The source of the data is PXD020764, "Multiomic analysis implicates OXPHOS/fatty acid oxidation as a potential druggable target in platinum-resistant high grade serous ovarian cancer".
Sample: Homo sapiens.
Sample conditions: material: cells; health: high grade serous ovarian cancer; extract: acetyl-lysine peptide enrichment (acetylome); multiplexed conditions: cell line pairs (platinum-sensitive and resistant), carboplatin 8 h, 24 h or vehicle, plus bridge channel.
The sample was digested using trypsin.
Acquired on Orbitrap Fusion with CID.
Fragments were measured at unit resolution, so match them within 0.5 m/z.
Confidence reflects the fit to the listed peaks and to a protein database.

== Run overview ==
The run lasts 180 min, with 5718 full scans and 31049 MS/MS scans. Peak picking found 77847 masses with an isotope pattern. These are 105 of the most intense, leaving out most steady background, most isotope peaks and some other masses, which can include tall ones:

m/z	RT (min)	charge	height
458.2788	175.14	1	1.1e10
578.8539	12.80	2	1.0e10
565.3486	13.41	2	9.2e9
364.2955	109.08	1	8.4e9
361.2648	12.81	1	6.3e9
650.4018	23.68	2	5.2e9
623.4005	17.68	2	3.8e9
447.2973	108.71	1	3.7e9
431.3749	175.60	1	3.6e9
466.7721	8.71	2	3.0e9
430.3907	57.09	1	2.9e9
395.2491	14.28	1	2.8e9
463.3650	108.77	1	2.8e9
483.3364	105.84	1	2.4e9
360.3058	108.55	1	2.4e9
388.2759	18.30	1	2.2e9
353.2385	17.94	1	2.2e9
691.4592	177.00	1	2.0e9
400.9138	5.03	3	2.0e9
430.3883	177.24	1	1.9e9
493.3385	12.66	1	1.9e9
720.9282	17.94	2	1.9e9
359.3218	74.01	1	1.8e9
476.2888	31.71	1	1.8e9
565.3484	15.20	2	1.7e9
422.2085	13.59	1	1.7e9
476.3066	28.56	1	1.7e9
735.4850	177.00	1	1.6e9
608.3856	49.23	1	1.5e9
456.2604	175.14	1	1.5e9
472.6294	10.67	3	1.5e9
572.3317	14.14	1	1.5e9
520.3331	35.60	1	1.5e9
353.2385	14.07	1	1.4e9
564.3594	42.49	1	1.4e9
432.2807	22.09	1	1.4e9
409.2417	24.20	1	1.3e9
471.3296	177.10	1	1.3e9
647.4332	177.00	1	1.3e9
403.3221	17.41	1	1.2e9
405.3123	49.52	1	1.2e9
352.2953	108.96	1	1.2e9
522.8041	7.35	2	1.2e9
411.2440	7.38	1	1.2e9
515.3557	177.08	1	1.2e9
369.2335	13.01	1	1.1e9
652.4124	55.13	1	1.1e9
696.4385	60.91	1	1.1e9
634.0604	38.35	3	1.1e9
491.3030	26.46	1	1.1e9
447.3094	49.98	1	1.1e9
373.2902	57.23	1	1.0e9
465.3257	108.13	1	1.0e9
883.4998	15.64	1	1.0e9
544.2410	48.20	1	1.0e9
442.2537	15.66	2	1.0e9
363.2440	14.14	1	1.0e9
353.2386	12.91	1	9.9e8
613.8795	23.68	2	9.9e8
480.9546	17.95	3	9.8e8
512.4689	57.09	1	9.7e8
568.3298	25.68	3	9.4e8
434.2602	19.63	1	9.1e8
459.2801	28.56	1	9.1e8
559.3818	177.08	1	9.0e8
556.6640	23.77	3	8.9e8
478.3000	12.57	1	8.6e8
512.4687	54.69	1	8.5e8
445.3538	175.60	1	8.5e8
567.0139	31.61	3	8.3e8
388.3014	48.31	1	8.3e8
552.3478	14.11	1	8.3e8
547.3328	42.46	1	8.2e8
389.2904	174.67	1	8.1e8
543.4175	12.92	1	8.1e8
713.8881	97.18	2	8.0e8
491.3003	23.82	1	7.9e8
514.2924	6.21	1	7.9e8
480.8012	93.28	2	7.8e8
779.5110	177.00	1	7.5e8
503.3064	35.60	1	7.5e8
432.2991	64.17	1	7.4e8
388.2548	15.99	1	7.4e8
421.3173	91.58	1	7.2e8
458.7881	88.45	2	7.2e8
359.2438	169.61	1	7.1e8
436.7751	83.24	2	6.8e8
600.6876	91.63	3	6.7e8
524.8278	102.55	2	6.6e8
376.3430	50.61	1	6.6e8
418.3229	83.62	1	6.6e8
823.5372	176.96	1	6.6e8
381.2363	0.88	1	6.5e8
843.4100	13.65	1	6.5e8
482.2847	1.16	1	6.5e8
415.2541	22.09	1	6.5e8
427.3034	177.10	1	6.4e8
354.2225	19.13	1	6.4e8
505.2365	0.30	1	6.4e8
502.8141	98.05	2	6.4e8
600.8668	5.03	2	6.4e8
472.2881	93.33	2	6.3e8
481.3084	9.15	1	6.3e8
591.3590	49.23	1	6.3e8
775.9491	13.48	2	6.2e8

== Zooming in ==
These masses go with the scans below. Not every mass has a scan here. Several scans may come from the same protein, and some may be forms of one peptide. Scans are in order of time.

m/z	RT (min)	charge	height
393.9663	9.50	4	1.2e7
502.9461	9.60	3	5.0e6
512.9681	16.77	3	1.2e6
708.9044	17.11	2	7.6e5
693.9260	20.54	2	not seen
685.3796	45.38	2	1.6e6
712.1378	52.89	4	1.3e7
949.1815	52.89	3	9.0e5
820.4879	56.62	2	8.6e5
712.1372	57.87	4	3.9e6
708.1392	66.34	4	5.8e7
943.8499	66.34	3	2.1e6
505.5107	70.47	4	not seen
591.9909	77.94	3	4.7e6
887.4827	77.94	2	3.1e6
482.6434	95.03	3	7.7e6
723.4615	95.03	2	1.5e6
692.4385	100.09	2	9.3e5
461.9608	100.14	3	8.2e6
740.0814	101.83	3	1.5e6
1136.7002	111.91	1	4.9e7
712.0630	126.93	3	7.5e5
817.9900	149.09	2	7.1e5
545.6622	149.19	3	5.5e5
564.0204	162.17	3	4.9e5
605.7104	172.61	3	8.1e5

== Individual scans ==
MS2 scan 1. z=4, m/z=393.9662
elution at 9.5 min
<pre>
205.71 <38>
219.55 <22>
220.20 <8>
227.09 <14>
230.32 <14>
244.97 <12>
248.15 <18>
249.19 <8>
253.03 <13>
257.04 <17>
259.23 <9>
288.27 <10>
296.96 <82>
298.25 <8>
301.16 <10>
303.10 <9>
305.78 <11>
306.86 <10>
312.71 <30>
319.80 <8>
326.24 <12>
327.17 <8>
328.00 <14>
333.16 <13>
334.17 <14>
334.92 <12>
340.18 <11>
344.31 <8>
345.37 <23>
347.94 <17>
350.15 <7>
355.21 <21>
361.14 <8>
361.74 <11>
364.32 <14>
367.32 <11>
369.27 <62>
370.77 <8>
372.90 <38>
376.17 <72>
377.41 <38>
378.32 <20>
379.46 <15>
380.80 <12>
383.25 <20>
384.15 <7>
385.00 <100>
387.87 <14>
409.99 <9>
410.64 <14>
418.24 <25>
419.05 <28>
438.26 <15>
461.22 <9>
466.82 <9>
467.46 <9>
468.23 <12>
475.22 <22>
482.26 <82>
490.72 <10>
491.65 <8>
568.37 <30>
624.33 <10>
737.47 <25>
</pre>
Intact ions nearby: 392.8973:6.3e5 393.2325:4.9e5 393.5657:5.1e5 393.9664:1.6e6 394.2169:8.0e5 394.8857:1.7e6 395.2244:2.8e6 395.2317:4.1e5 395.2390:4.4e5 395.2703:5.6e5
Putative peptide: (tmt)-AHGELPEQHK(ac)R
Est. probability: 99%
Alternative assignments: n/a
Protein: Dedicator of cytokinesis protein 6 (DOCK6, Q96HP0)
Identified fragments:
301.16 b1
345.37 y2
369.27 b5^2
438.26 b2
475.22 y7^2
482.26 y3
568.37 y9^2
624.33 b4
737.47 b5

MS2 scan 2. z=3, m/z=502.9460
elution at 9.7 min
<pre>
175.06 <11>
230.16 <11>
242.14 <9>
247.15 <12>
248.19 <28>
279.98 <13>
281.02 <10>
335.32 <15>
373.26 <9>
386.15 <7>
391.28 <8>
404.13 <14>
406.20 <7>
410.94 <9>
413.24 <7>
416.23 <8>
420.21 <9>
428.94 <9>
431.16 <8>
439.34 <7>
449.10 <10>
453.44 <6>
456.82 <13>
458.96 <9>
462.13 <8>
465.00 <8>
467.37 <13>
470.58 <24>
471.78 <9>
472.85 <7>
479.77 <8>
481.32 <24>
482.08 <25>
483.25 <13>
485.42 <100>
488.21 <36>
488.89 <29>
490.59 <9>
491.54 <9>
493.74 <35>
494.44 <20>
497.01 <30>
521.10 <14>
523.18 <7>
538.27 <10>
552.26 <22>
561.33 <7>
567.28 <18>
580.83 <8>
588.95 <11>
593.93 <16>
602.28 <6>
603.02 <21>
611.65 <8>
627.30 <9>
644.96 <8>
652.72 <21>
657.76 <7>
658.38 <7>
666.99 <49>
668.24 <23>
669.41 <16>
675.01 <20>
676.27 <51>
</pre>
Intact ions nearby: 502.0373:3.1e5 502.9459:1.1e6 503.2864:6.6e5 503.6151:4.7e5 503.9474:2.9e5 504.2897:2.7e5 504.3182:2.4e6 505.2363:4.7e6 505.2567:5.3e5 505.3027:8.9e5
Putative peptide: (tmt)-RPGEK(ac)TYTQR
Est. probability: 99%
Alternative assignments: n/a
Protein: Splicing factor, proline- and glutamine-rich (SFPQ, P23246)
Identified fragments:
175.06 y1
242.14 b2^2
404.13 y3
420.21 b5^2 or y6^2
497.01 precursor-18^3
523.18 b3-17
552.26 b7^2 or y9-18^2
561.33 y9^2
567.28 y4
603.02 b8^2
657.76 b9-18^2
666.99 b9^2

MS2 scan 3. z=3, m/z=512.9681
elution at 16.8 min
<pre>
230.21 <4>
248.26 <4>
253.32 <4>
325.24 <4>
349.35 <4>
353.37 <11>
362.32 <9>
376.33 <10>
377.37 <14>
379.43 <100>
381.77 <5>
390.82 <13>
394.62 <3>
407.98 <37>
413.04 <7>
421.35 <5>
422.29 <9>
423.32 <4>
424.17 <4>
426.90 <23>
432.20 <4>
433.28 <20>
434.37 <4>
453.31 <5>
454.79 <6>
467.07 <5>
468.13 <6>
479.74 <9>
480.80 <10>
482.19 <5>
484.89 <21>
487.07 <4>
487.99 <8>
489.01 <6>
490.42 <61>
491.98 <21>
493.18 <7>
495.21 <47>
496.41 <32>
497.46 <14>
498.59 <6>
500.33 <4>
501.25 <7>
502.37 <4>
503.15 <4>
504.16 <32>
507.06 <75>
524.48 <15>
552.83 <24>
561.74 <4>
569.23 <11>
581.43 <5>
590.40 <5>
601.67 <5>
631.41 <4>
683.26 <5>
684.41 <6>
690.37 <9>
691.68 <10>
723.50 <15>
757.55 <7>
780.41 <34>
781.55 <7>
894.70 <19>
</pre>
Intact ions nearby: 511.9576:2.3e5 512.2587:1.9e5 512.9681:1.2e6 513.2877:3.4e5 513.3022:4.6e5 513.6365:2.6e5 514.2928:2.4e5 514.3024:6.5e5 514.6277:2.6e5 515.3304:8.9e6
Putative peptide: (tmt)-QGPGPGGPK(ac)GGK(tmt)
Est. probability: 99%
Alternative assignments: n/a
Protein: Splicing factor, proline- and glutamine-rich (SFPQ, P23246)
Identified fragments:
353.37 b6-18^2
362.32 b6^2
376.33 y1
379.43 y5^2
390.82 b7^2
407.98 y6^2
433.28 y2
434.37 y2 M+1
484.89 y8^2
490.42 y3
495.21 b3-17
507.06 precursor-18^3
524.48 b9^2
552.83 b10^2
569.23 b4
590.40 y11^2
723.50 b6
757.55 y5
780.41 b7
781.55 b7 M+1

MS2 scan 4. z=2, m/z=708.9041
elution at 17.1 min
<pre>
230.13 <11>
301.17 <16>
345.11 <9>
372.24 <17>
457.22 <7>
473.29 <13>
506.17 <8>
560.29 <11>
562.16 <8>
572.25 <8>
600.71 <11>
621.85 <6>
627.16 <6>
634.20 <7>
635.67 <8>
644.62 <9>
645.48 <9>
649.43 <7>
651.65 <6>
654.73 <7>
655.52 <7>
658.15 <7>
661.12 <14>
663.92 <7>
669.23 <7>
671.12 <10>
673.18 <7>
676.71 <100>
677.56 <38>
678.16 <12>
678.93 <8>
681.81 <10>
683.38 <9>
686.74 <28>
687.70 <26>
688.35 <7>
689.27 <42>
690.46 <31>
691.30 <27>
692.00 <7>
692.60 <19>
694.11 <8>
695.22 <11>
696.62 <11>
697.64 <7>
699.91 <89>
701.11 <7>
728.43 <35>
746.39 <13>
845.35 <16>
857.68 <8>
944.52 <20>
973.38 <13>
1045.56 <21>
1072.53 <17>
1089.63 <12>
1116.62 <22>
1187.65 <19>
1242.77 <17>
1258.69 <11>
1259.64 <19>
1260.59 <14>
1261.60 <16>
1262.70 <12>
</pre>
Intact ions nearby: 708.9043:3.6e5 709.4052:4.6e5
Putative peptide: (tmt)-AATSEGVQVK(ac)R
Est. probability: 99%
Alternative assignments: n/a
Protein: Methyl-CpG-binding protein 2 (MECP2, P51608)
Identified fragments:
301.17 b1
345.11 y2
372.24 b2
473.29 b3
560.29 b4
572.25 y4
621.85 b10^2
689.27 b5
699.91 precursor-18^2
728.43 y6
746.39 b6
845.35 b7
944.52 y8
973.38 b8
1045.56 y9
1072.53 b9
1116.62 y10
1242.77 b10

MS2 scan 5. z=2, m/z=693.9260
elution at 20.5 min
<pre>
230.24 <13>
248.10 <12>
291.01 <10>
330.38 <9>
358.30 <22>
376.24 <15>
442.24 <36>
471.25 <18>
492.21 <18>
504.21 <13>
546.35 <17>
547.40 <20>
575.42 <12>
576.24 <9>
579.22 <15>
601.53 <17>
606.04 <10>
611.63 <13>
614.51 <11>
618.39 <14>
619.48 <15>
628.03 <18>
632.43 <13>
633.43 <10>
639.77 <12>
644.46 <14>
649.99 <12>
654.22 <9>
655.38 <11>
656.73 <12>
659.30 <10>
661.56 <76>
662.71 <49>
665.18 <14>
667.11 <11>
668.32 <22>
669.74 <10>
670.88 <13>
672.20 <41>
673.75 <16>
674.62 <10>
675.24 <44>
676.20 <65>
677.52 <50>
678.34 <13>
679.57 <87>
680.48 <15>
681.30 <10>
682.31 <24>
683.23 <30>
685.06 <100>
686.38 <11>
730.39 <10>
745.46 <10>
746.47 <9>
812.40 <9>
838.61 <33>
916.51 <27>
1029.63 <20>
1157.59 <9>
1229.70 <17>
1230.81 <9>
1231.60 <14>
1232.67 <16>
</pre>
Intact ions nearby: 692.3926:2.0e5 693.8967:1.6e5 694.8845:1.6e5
Putative peptide: (tmt)-QIGGGK(ac)AQK(tmt)
Est. probability: 95%
Alternative assignments: n/a
Protein: Protein PRRC2C (PRRC2C, Q9Y520)
Identified fragments:
330.38 a1
358.30 b1 or y1-18
376.24 y1
442.24 b7^2
471.25 b2
504.21 y2
575.42 y3
685.06 precursor-18^2
745.46 y4
812.40 b6
916.51 y7
1029.63 y8

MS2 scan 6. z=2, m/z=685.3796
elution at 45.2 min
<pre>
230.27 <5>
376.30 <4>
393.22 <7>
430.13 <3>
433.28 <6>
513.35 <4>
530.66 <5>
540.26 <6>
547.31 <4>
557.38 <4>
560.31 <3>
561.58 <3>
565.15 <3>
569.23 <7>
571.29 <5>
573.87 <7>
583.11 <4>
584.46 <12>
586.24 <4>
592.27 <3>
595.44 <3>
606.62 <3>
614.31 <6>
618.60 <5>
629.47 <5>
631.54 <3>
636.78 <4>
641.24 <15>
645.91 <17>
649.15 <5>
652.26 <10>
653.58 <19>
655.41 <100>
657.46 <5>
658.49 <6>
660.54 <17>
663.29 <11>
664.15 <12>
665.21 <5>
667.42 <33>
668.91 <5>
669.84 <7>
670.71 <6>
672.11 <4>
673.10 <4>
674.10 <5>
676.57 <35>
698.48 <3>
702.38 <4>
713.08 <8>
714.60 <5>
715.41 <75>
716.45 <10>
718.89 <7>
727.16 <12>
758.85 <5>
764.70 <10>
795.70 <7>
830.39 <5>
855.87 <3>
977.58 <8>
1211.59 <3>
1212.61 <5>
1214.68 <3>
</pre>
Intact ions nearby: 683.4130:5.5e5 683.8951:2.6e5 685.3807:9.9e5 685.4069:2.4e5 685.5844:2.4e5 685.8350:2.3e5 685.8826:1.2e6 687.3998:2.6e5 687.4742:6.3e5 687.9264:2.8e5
Putative peptide: (tmt)-YFDPANGK(tmt)
Est. probability: 99%
Alternative assignments: n/a
Protein: Elongation factor 2 (EEF2, P13639)
Identified fragments:
376.30 y1
393.22 b1
433.28 y2
540.26 b2
547.31 y3
655.41 b3
676.57 precursor-18^2
698.48 y5-17
715.41 y5
716.45 y5 M+1
830.39 y6
977.58 y7

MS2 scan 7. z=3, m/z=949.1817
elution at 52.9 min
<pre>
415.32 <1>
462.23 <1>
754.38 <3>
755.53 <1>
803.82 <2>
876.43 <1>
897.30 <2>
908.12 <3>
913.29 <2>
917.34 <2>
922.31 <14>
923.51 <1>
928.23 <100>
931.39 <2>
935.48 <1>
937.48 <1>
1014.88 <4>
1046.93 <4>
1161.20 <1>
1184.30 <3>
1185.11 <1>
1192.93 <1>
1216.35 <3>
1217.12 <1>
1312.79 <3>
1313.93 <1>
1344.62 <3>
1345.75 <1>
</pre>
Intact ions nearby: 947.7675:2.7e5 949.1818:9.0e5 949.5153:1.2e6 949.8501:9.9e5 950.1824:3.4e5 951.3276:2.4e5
Putative peptide: (tmt)-GQPLEPK(tmt)VYTM(ox)GPPREELSSR
Est. probability: 90%
Alternative assignments: n/a
Identified fragments:
754.38 b5
755.53 b5 M+1
928.23 b13-18^2
1046.93 y16^2
1216.35 y19^2

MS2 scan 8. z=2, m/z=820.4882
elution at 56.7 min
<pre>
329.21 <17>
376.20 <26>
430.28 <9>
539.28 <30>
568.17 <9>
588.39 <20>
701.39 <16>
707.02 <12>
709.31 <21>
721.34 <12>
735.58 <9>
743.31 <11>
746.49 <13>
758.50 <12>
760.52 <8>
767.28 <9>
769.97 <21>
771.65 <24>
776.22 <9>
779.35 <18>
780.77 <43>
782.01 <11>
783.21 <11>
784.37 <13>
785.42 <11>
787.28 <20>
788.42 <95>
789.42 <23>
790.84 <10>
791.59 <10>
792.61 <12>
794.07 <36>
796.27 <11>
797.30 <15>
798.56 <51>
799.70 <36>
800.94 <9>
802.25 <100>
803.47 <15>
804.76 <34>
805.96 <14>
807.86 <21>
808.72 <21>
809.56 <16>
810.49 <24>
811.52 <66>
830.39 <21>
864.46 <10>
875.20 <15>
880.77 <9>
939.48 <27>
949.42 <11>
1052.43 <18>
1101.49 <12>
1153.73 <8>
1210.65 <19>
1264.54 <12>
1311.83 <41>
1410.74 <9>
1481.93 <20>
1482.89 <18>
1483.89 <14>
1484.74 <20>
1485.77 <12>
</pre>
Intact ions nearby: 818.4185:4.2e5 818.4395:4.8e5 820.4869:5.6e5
Putative peptide: (tmt)-VTGTLETK(ac)YK(tmt)
Est. probability: 99%
Alternative assignments: n/a
Protein: Non-selective voltage-gated ion channel VDAC2 (VDAC2, P45880)
Identified fragments:
329.21 b1
376.20 y1
430.28 b2
539.28 y2
588.39 b4
701.39 b5
709.31 y3
810.49 y4
811.52 precursor-18^2
830.39 b6
939.48 y5
1052.43 y6
1101.49 b8
1153.73 y7
1210.65 y8
1264.54 b9
1311.83 y9

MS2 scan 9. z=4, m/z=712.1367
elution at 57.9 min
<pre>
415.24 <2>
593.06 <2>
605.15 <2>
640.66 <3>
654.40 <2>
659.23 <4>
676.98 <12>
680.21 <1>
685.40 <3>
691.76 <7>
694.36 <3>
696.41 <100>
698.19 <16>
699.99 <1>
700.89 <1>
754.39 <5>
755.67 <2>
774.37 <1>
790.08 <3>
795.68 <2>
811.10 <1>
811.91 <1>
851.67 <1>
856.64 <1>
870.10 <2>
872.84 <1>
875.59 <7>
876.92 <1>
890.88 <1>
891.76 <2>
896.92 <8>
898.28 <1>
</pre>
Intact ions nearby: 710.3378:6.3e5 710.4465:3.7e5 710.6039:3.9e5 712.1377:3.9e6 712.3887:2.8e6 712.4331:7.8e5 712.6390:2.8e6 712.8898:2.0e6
Putative peptide: (tmt)-GQPLEPK(tmt)VYTM(ox)GPPREELSSR
Est. probability: 90%
Alternative assignments: n/a
Identified fragments:
415.24 b2
654.40 b8^2
698.19 y16^3
754.39 b5

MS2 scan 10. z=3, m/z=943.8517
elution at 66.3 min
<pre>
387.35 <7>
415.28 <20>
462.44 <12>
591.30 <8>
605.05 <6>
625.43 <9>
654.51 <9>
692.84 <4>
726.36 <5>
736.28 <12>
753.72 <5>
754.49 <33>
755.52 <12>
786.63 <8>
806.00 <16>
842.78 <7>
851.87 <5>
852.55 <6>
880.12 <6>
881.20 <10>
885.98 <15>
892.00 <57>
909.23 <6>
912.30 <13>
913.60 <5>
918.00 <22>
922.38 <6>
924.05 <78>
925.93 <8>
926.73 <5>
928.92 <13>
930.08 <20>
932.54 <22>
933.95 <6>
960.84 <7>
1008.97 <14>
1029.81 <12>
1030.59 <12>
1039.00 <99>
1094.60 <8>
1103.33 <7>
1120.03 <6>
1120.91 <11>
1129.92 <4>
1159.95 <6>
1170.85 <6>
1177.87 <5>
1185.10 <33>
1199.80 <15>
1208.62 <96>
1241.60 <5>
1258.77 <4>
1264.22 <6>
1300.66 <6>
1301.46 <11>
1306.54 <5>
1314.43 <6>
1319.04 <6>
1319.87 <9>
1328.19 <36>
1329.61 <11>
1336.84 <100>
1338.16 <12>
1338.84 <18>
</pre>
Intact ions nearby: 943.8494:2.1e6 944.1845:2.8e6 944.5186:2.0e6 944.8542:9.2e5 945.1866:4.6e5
Putative peptide: (tmt)-GQPLEPK(tmt)VYTMGPPREELSSR
Est. probability: 99%
Alternative assignments: n/a
Identified fragments:
387.35 a2
415.28 b2
462.44 y4
591.30 y5
605.05 b7^2
625.43 b4
654.51 b8^2 or y15-18^3
754.49 b5
755.52 b5 M+1
786.63 b10^2
806.00 y19^3
885.98 b20^3
928.92 b13^2
1029.81 y16-18^2
1039.00 y16^2
1103.33 y17^2
1159.95 y18^2
1185.10 b17^2
1208.62 y19^2 or b7
1258.77 y11
1328.19 b20^2

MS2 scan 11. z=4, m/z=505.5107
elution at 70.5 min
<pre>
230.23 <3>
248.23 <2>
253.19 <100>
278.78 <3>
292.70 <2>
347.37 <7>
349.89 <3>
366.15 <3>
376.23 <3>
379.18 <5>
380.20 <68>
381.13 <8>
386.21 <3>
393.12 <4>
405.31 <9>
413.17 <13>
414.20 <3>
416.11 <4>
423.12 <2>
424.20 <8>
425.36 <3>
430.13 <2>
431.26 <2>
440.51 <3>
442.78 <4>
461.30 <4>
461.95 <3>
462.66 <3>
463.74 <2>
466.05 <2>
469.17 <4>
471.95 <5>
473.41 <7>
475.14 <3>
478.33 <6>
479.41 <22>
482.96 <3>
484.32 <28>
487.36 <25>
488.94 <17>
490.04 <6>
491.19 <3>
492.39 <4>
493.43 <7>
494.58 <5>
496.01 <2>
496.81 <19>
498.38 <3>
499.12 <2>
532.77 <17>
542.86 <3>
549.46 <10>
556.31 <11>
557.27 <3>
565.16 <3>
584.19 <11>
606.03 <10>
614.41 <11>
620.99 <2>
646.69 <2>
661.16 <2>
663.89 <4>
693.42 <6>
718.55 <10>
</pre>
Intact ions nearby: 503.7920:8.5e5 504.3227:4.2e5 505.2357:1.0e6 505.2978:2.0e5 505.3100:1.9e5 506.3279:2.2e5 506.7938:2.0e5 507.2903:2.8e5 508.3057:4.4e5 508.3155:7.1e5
Putative peptide: (tmt)-GHC(cam)PQLAAYVHYAFR
Est. probability: 99%
Alternative assignments: n/a
Protein: Dedicator of cytokinesis protein 6 (DOCK6, Q96HP0)
Identified fragments:
393.12 y3
405.31 b5^2
424.20 b2
425.36 b2 M+1
479.41 y12^3
532.77 b8^2 or y13^3
549.46 y9^2
556.31 y4
557.27 y4 M+1
584.19 b3
606.03 y10^2
614.41 b9^2
693.42 y5
718.55 y12^2

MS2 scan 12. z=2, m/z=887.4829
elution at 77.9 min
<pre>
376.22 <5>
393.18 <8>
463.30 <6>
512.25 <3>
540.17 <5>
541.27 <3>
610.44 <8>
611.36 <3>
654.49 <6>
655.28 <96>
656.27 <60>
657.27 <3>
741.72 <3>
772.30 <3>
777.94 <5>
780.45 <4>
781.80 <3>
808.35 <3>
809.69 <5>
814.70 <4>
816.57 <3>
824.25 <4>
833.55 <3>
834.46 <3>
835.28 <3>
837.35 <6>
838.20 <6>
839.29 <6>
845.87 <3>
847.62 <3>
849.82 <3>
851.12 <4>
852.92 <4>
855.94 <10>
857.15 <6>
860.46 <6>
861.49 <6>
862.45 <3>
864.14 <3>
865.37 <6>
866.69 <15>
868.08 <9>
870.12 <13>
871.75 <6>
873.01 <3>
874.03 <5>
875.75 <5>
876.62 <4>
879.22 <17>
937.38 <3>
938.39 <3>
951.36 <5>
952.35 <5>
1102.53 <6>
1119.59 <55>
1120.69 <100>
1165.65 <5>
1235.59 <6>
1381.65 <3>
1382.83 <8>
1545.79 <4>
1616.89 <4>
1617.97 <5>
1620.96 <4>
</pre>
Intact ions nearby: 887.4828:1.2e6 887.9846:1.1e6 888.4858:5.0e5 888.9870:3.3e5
Relative to scan 6, this peptide measures about 404.21 Da heavier. Recurring here: that scan's b1, b2, b3 and y1. Shifted by that mass: that scan's y5 to 1119.59 (y8 here).
Putative peptide: (tmt)-YFDPANGK(ac)FSK(tmt)
Est. probability: 99%
Alternative assignments: n/a
Protein: Elongation factor 2 (EEF2, P13639)
Identified fragments:
376.22 y1
393.18 b1
463.30 y2
512.25 a2
540.17 b2
610.44 y3
611.36 y3 M+1
655.28 b3
780.45 y4
879.22 precursor-17^2
937.38 b6
1102.53 y8-17
1119.59 y8

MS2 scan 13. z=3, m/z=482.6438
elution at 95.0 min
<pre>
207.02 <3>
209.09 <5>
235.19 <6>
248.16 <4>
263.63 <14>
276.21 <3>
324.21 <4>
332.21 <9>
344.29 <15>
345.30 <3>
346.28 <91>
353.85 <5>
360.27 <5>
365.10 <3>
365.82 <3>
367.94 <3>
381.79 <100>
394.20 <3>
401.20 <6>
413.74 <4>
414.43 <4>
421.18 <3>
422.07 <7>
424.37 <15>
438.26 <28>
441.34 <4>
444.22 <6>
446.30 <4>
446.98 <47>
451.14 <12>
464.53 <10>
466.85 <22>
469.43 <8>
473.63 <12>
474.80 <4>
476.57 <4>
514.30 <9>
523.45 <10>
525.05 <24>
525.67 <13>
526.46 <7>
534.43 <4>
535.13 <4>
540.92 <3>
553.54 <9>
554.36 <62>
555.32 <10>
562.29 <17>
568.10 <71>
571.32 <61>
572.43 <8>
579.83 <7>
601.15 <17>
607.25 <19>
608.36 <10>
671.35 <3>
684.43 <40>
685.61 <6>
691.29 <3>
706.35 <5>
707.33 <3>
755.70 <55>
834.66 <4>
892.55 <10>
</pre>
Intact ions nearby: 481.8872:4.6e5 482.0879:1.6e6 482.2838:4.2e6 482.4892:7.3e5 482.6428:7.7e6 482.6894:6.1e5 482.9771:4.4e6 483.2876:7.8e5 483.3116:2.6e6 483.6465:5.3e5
Putative peptide: (tmt)-NPIHAIGLLIR
Est. probability: 99%
Alternative assignments: n/a
Protein: Nuclear pore complex protein Nup160 (NUP160, Q12769)
Identified fragments:
344.29 b1
346.28 b4^2
381.79 b5^2
401.20 y3
424.37 b2-17
438.26 b6^2
441.34 b2
446.98 y8^2
466.85 b7^2
514.30 y4
523.45 b8^2
554.36 b3
555.32 b3 M+1
571.32 y5
572.43 y5 M+1
579.83 b9^2
684.43 y6
685.61 y6 M+1
691.29 b4
755.70 y7
892.55 y8

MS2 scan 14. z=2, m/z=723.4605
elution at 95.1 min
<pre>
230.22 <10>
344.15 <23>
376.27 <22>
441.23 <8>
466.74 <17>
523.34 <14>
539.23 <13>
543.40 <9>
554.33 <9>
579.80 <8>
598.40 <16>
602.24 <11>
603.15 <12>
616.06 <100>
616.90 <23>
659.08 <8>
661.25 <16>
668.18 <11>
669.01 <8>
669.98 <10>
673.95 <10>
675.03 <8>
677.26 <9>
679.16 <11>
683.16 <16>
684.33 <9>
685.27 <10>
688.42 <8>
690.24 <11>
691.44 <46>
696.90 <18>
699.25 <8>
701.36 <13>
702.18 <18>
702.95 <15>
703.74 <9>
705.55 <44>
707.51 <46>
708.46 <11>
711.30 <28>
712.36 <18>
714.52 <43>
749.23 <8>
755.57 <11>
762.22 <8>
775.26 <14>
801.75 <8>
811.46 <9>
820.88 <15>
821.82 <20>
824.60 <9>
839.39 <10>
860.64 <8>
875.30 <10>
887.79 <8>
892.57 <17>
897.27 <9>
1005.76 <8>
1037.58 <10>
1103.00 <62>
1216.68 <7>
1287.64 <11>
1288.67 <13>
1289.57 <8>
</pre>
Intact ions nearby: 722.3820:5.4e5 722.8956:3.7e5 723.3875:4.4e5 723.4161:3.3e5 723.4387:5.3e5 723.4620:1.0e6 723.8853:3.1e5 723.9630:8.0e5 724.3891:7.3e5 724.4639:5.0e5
Same neutral mass as scan 13, in a different charge state and at about the same time. Shared peaks include scan 13's b1, b2, b3, b4, y7 and y8.
Putative peptide: (tmt)-NPIHAIGLLIR
Est. probability: 99%
Alternative assignments: n/a
Protein: Nuclear pore complex protein Nup160 (NUP160, Q12769)
Identified fragments:
344.15 b1
441.23 b2
554.33 b3
691.44 b4
714.52 precursor-18^2
755.57 y7
762.22 b5
892.57 y8
1005.76 y9
1103.00 y10

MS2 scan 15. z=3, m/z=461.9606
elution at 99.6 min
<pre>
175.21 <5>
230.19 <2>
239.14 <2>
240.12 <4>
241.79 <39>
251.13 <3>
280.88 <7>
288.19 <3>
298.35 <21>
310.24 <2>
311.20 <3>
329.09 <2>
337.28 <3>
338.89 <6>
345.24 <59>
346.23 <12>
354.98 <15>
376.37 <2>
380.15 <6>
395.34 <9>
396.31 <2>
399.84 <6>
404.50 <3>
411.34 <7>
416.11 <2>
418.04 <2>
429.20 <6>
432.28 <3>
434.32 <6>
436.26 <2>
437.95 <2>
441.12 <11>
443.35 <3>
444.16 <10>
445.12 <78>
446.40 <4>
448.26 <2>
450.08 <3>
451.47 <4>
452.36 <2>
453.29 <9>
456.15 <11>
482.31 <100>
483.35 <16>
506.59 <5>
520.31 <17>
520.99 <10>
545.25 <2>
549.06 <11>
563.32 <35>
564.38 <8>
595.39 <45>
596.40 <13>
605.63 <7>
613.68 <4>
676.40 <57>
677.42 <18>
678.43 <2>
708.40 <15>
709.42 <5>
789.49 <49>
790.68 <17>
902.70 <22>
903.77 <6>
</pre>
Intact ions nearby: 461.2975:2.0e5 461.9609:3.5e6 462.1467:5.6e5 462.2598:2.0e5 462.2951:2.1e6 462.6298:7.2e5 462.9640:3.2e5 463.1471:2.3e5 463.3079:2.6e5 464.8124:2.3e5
Putative peptide: (tmt)-FSVLLLHGIR
Est. probability: 99%
Alternative assignments: n/a
Protein: Putative protein-lysine deacylase ABHD14B (ABHD14B, Q96IU4)
Identified fragments:
175.21 y1
241.79 y4^2
288.19 y2
298.35 y5^2
345.24 y3
354.98 y6^2
395.34 b5^2
411.34 y7^2
436.26 a2
456.15 precursor-18^3
482.31 y4
483.35 y4 M+1
520.31 b7^2
549.06 b8^2
563.32 b3
564.38 b3 M+1
595.39 y5
596.40 y5 M+1
676.40 b4
677.42 b4 M+1
708.40 y6
709.42 y6 M+1
789.49 b5
790.68 b5 M+1
902.70 b6
903.77 b6 M+1

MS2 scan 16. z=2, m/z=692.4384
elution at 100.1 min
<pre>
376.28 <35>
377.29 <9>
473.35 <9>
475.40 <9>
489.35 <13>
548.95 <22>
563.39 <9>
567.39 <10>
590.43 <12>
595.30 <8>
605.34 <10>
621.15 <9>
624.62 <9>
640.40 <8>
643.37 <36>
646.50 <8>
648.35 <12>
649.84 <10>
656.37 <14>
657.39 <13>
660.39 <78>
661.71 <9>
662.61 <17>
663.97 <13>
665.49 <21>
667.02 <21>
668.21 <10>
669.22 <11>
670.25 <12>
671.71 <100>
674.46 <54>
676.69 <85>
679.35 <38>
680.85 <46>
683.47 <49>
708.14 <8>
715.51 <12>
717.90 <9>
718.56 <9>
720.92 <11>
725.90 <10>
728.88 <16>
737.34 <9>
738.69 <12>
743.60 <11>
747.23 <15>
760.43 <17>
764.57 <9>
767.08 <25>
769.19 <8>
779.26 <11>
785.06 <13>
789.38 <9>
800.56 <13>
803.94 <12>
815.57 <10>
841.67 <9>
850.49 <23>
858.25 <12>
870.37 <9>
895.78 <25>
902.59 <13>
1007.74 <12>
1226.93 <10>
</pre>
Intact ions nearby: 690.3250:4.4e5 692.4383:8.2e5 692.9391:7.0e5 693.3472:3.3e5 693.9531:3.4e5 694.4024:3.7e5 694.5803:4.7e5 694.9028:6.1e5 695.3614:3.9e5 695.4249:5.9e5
The same neutral mass as scan 15, at another charge. Recurring here: that scan's b3, b4, b5, b6 and y5.
Putative peptide: (tmt)-FSVLLLHGIR
Est. probability: 90%
Alternative assignments: n/a
Protein: Putative protein-lysine deacylase ABHD14B (ABHD14B, Q96IU4)
Identified fragments:
563.39 b3
595.30 y5
648.35 a4
676.69 b4
683.47 precursor-18^2
789.38 b5
902.59 b6
1007.74 y9

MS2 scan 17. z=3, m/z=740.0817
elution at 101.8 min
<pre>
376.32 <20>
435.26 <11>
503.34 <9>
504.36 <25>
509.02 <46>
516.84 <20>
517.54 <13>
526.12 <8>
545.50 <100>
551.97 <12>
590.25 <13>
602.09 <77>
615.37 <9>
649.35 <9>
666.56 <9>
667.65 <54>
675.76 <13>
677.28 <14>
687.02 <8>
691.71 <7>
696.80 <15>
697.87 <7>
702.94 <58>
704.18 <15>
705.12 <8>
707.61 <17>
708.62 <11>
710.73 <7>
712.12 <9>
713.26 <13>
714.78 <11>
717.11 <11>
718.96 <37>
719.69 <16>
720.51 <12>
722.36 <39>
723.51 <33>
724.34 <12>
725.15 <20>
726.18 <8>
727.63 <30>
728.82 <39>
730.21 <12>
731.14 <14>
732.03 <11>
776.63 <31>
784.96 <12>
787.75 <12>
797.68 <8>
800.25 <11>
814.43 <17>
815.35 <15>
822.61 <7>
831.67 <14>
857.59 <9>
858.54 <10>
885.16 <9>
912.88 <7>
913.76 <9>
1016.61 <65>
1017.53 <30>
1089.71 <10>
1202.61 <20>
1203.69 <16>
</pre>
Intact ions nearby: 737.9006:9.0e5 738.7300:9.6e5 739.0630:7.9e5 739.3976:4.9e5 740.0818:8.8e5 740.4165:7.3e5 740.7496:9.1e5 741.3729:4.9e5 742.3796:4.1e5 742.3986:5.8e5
Putative peptide: (tmt)-SLPSAALYGIPEISSTGK(ac)R
Est. probability: 90%
Alternative assignments: n/a
Protein: Zinc finger protein 608 (ZNF608, Q9ULD9)
Identified fragments:
503.34 y4
509.02 y9^2
545.50 b9^2
590.25 y5
602.09 b10^2
675.76 y12^2
677.28 y6
714.78 b12^2
858.54 b15^2
1016.61 y9
1017.53 y9 M+1
1089.71 b9
1202.61 b10
1203.69 b10 M+1

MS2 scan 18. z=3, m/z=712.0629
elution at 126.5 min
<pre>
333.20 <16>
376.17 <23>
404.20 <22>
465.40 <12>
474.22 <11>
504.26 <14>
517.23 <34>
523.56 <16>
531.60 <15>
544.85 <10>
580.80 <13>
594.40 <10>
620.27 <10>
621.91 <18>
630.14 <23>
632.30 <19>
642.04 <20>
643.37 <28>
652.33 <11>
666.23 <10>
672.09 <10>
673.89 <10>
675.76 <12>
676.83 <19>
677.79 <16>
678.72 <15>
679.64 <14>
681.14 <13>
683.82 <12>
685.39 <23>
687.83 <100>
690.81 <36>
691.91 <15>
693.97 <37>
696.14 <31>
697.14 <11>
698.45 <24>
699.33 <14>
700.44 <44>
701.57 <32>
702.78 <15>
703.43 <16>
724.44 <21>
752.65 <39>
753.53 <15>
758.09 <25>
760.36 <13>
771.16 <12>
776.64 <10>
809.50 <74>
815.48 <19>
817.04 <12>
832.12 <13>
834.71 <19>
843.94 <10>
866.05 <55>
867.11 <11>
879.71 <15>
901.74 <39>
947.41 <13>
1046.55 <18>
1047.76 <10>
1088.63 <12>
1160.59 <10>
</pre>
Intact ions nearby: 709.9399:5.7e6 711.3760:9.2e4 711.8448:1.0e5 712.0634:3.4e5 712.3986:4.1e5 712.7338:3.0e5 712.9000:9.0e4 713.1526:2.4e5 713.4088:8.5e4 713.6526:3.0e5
Putative peptide: (tmt)-STLTDSLVC(cam)K(ac)AGIIASAR
Est. probability: 99%
Alternative assignments: n/a
Protein: Elongation factor 2 (EEF2, P13639)
Identified fragments:
333.20 y3
404.20 y4
517.23 y5
544.85 y10^2
594.40 y11^2
630.14 y6
632.30 b4
724.44 b11^2
752.65 b12^2
809.50 b13^2
866.05 b14^2
901.74 b15^2
947.41 b7
1046.55 b8
1088.63 y10

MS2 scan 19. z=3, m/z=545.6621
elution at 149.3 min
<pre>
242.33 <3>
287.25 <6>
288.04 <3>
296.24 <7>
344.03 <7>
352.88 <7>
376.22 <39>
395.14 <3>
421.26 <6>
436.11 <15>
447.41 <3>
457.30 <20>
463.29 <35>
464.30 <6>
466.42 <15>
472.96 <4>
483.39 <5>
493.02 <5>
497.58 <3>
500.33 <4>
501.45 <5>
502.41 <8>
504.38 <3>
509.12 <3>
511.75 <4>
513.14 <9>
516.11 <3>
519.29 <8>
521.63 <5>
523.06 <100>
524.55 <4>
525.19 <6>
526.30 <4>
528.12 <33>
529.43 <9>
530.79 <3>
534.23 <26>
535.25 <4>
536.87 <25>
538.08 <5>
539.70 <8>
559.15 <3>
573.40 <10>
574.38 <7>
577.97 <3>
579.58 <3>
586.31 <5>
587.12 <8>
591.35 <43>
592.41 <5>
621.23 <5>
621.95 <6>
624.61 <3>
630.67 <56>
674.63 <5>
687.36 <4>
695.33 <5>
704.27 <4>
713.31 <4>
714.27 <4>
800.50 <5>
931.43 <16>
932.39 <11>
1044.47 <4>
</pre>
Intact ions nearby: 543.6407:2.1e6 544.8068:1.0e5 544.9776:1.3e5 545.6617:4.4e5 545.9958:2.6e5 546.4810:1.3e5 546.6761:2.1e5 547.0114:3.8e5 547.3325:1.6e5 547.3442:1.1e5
Putative peptide: (tmt)-AWLLSMIQSK(tmt)
Est. probability: 99%
Alternative assignments: n/a
Protein: Nuclear RNA export factor 1 (NXF1, Q9UBU9)
Identified fragments:
376.22 y1
457.30 b6-18^2
463.29 y2
464.30 y2 M+1
466.42 b6^2
523.06 b7^2
539.70 precursor-18^3
573.40 y3-18
591.35 y3
592.41 y3 M+1
630.67 b9^2
704.27 y4
713.31 b4
800.50 b5
931.43 b6
932.39 b6 M+1
1044.47 b7

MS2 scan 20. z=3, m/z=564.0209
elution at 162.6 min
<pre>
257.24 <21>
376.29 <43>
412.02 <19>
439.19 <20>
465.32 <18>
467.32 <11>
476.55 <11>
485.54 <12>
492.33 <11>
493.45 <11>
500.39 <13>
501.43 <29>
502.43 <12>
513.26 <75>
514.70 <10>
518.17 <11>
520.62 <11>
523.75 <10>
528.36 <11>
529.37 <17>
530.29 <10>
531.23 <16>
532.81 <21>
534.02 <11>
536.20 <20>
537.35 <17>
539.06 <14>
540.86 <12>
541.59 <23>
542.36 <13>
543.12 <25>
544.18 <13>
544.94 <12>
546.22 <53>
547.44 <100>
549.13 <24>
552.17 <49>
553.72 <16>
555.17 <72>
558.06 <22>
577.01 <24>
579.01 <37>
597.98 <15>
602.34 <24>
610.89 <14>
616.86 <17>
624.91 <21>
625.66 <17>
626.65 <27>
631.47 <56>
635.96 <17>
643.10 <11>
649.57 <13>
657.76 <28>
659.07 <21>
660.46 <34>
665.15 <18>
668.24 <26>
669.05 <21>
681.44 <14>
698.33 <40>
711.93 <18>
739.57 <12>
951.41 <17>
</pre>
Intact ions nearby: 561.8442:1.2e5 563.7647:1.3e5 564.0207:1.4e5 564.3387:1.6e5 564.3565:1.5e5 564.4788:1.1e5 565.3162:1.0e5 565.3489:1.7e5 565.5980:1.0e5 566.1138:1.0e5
Putative peptide: (tmt)-LGLFYQLLHK(tmt)
Est. probability: 99%
Alternative assignments: n/a
Protein: 2-hydroxyacyl-CoA lyase 2 (ILVBL, A1L0T0)
Identified fragments:
376.29 y1
476.55 b6^2
513.26 y2
532.81 b7^2
660.46 b4
739.57 y4

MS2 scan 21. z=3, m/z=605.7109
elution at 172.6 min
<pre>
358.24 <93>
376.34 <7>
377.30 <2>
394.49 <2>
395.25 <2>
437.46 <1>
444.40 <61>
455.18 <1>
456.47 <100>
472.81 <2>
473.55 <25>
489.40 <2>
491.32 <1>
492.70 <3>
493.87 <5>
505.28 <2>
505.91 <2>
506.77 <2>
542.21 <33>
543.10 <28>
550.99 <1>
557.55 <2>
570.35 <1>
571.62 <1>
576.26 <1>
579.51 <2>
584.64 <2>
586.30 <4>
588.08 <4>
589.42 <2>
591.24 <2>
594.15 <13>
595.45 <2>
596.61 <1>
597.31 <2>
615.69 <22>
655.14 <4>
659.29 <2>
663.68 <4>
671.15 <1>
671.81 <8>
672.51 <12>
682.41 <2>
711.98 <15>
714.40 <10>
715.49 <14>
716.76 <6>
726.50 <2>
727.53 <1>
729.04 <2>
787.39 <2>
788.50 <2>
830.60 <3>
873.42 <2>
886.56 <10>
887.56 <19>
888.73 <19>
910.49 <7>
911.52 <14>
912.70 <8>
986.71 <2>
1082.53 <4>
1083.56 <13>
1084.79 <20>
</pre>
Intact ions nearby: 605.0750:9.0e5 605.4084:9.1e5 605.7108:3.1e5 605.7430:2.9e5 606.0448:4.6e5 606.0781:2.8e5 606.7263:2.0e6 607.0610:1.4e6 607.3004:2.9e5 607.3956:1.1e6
Putative peptide: (tmt)-LNVVAFLNELPK(tmt)
Est. probability: 99%
Alternative assignments: n/a
Protein: Nuclear RNA export factor 1 (NXF1, Q9UBU9)
Identified fragments:
358.24 y1-18 or y4^2
376.34 y1
377.30 y1 M+1
473.55 y2
493.87 b7^2
542.21 b8-18^2
586.30 y3
615.69 b9^2
715.49 y4
873.42 b6

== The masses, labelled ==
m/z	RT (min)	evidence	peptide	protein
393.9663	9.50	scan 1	(tmt)-AHGELPEQHK(ac)R	DOCK6
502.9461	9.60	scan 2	(tmt)-RPGEK(ac)TYTQR	SFPQ
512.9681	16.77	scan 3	(tmt)-QGPGPGGPK(ac)GGK(tmt)	SFPQ
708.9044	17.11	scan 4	(tmt)-AATSEGVQVK(ac)R	MECP2
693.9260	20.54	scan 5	(tmt)-QIGGGK(ac)AQK(tmt)	PRRC2C
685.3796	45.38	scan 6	(tmt)-YFDPANGK(tmt)	EEF2
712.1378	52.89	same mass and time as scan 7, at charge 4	(tmt)-GQPLEPK(tmt)VYTM(ox)GPPREELSSR	-
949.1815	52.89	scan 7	(tmt)-GQPLEPK(tmt)VYTM(ox)GPPREELSSR	-
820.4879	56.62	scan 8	(tmt)-VTGTLETK(ac)YK(tmt)	VDAC2
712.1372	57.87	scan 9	(tmt)-GQPLEPK(tmt)VYTM(ox)GPPREELSSR	-
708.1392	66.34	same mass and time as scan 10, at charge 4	(tmt)-GQPLEPK(tmt)VYTMGPPREELSSR	-
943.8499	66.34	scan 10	(tmt)-GQPLEPK(tmt)VYTMGPPREELSSR	-
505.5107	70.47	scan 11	(tmt)-GHC(cam)PQLAAYVHYAFR	DOCK6
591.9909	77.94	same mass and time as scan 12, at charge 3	(tmt)-YFDPANGK(ac)FSK(tmt)	EEF2
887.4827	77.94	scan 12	(tmt)-YFDPANGK(ac)FSK(tmt)	EEF2
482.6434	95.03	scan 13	(tmt)-NPIHAIGLLIR	NUP160
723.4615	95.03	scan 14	(tmt)-NPIHAIGLLIR	NUP160
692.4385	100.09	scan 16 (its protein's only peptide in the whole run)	(tmt)-FSVLLLHGIR	ABHD14B (rests on one peptide)
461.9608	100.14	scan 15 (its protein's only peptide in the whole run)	(tmt)-FSVLLLHGIR	ABHD14B (rests on one peptide)
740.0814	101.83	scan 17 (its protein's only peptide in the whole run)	(tmt)-SLPSAALYGIPEISSTGK(ac)R	ZNF608 (rests on one peptide)
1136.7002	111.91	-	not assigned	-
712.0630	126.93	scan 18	(tmt)-STLTDSLVC(cam)K(ac)AGIIASAR	EEF2
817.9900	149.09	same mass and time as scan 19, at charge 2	(tmt)-AWLLSMIQSK(tmt)	NXF1
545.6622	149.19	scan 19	(tmt)-AWLLSMIQSK(tmt)	NXF1
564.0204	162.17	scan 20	(tmt)-LGLFYQLLHK(tmt)	ILVBL
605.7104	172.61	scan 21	(tmt)-LNVVAFLNELPK(tmt)	NXF1

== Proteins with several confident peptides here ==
- Scans 1 and 11: 2 peptides of Dedicator of cytokinesis protein 6 (DOCK6, Q96HP0). These scans cover residues 827-841 and 1862-1872 of its 2047 residues.
- Scans 2 and 3: 2 peptides of Splicing factor, proline- and glutamine-rich (SFPQ, P23246). These scans cover residues 200-211 and 287-296 of its 707 residues.
- Scans 6, 12 and 18: 3 peptides of Elongation factor 2 (EEF2, P13639). These scans cover residues 33-50 and 265-275 of its 858 residues.
- Scans 19 and 21: 2 peptides of Nuclear RNA export factor 1 (NXF1, Q9UBU9). These scans cover residues 133-142 and 460-471 of its 619 residues.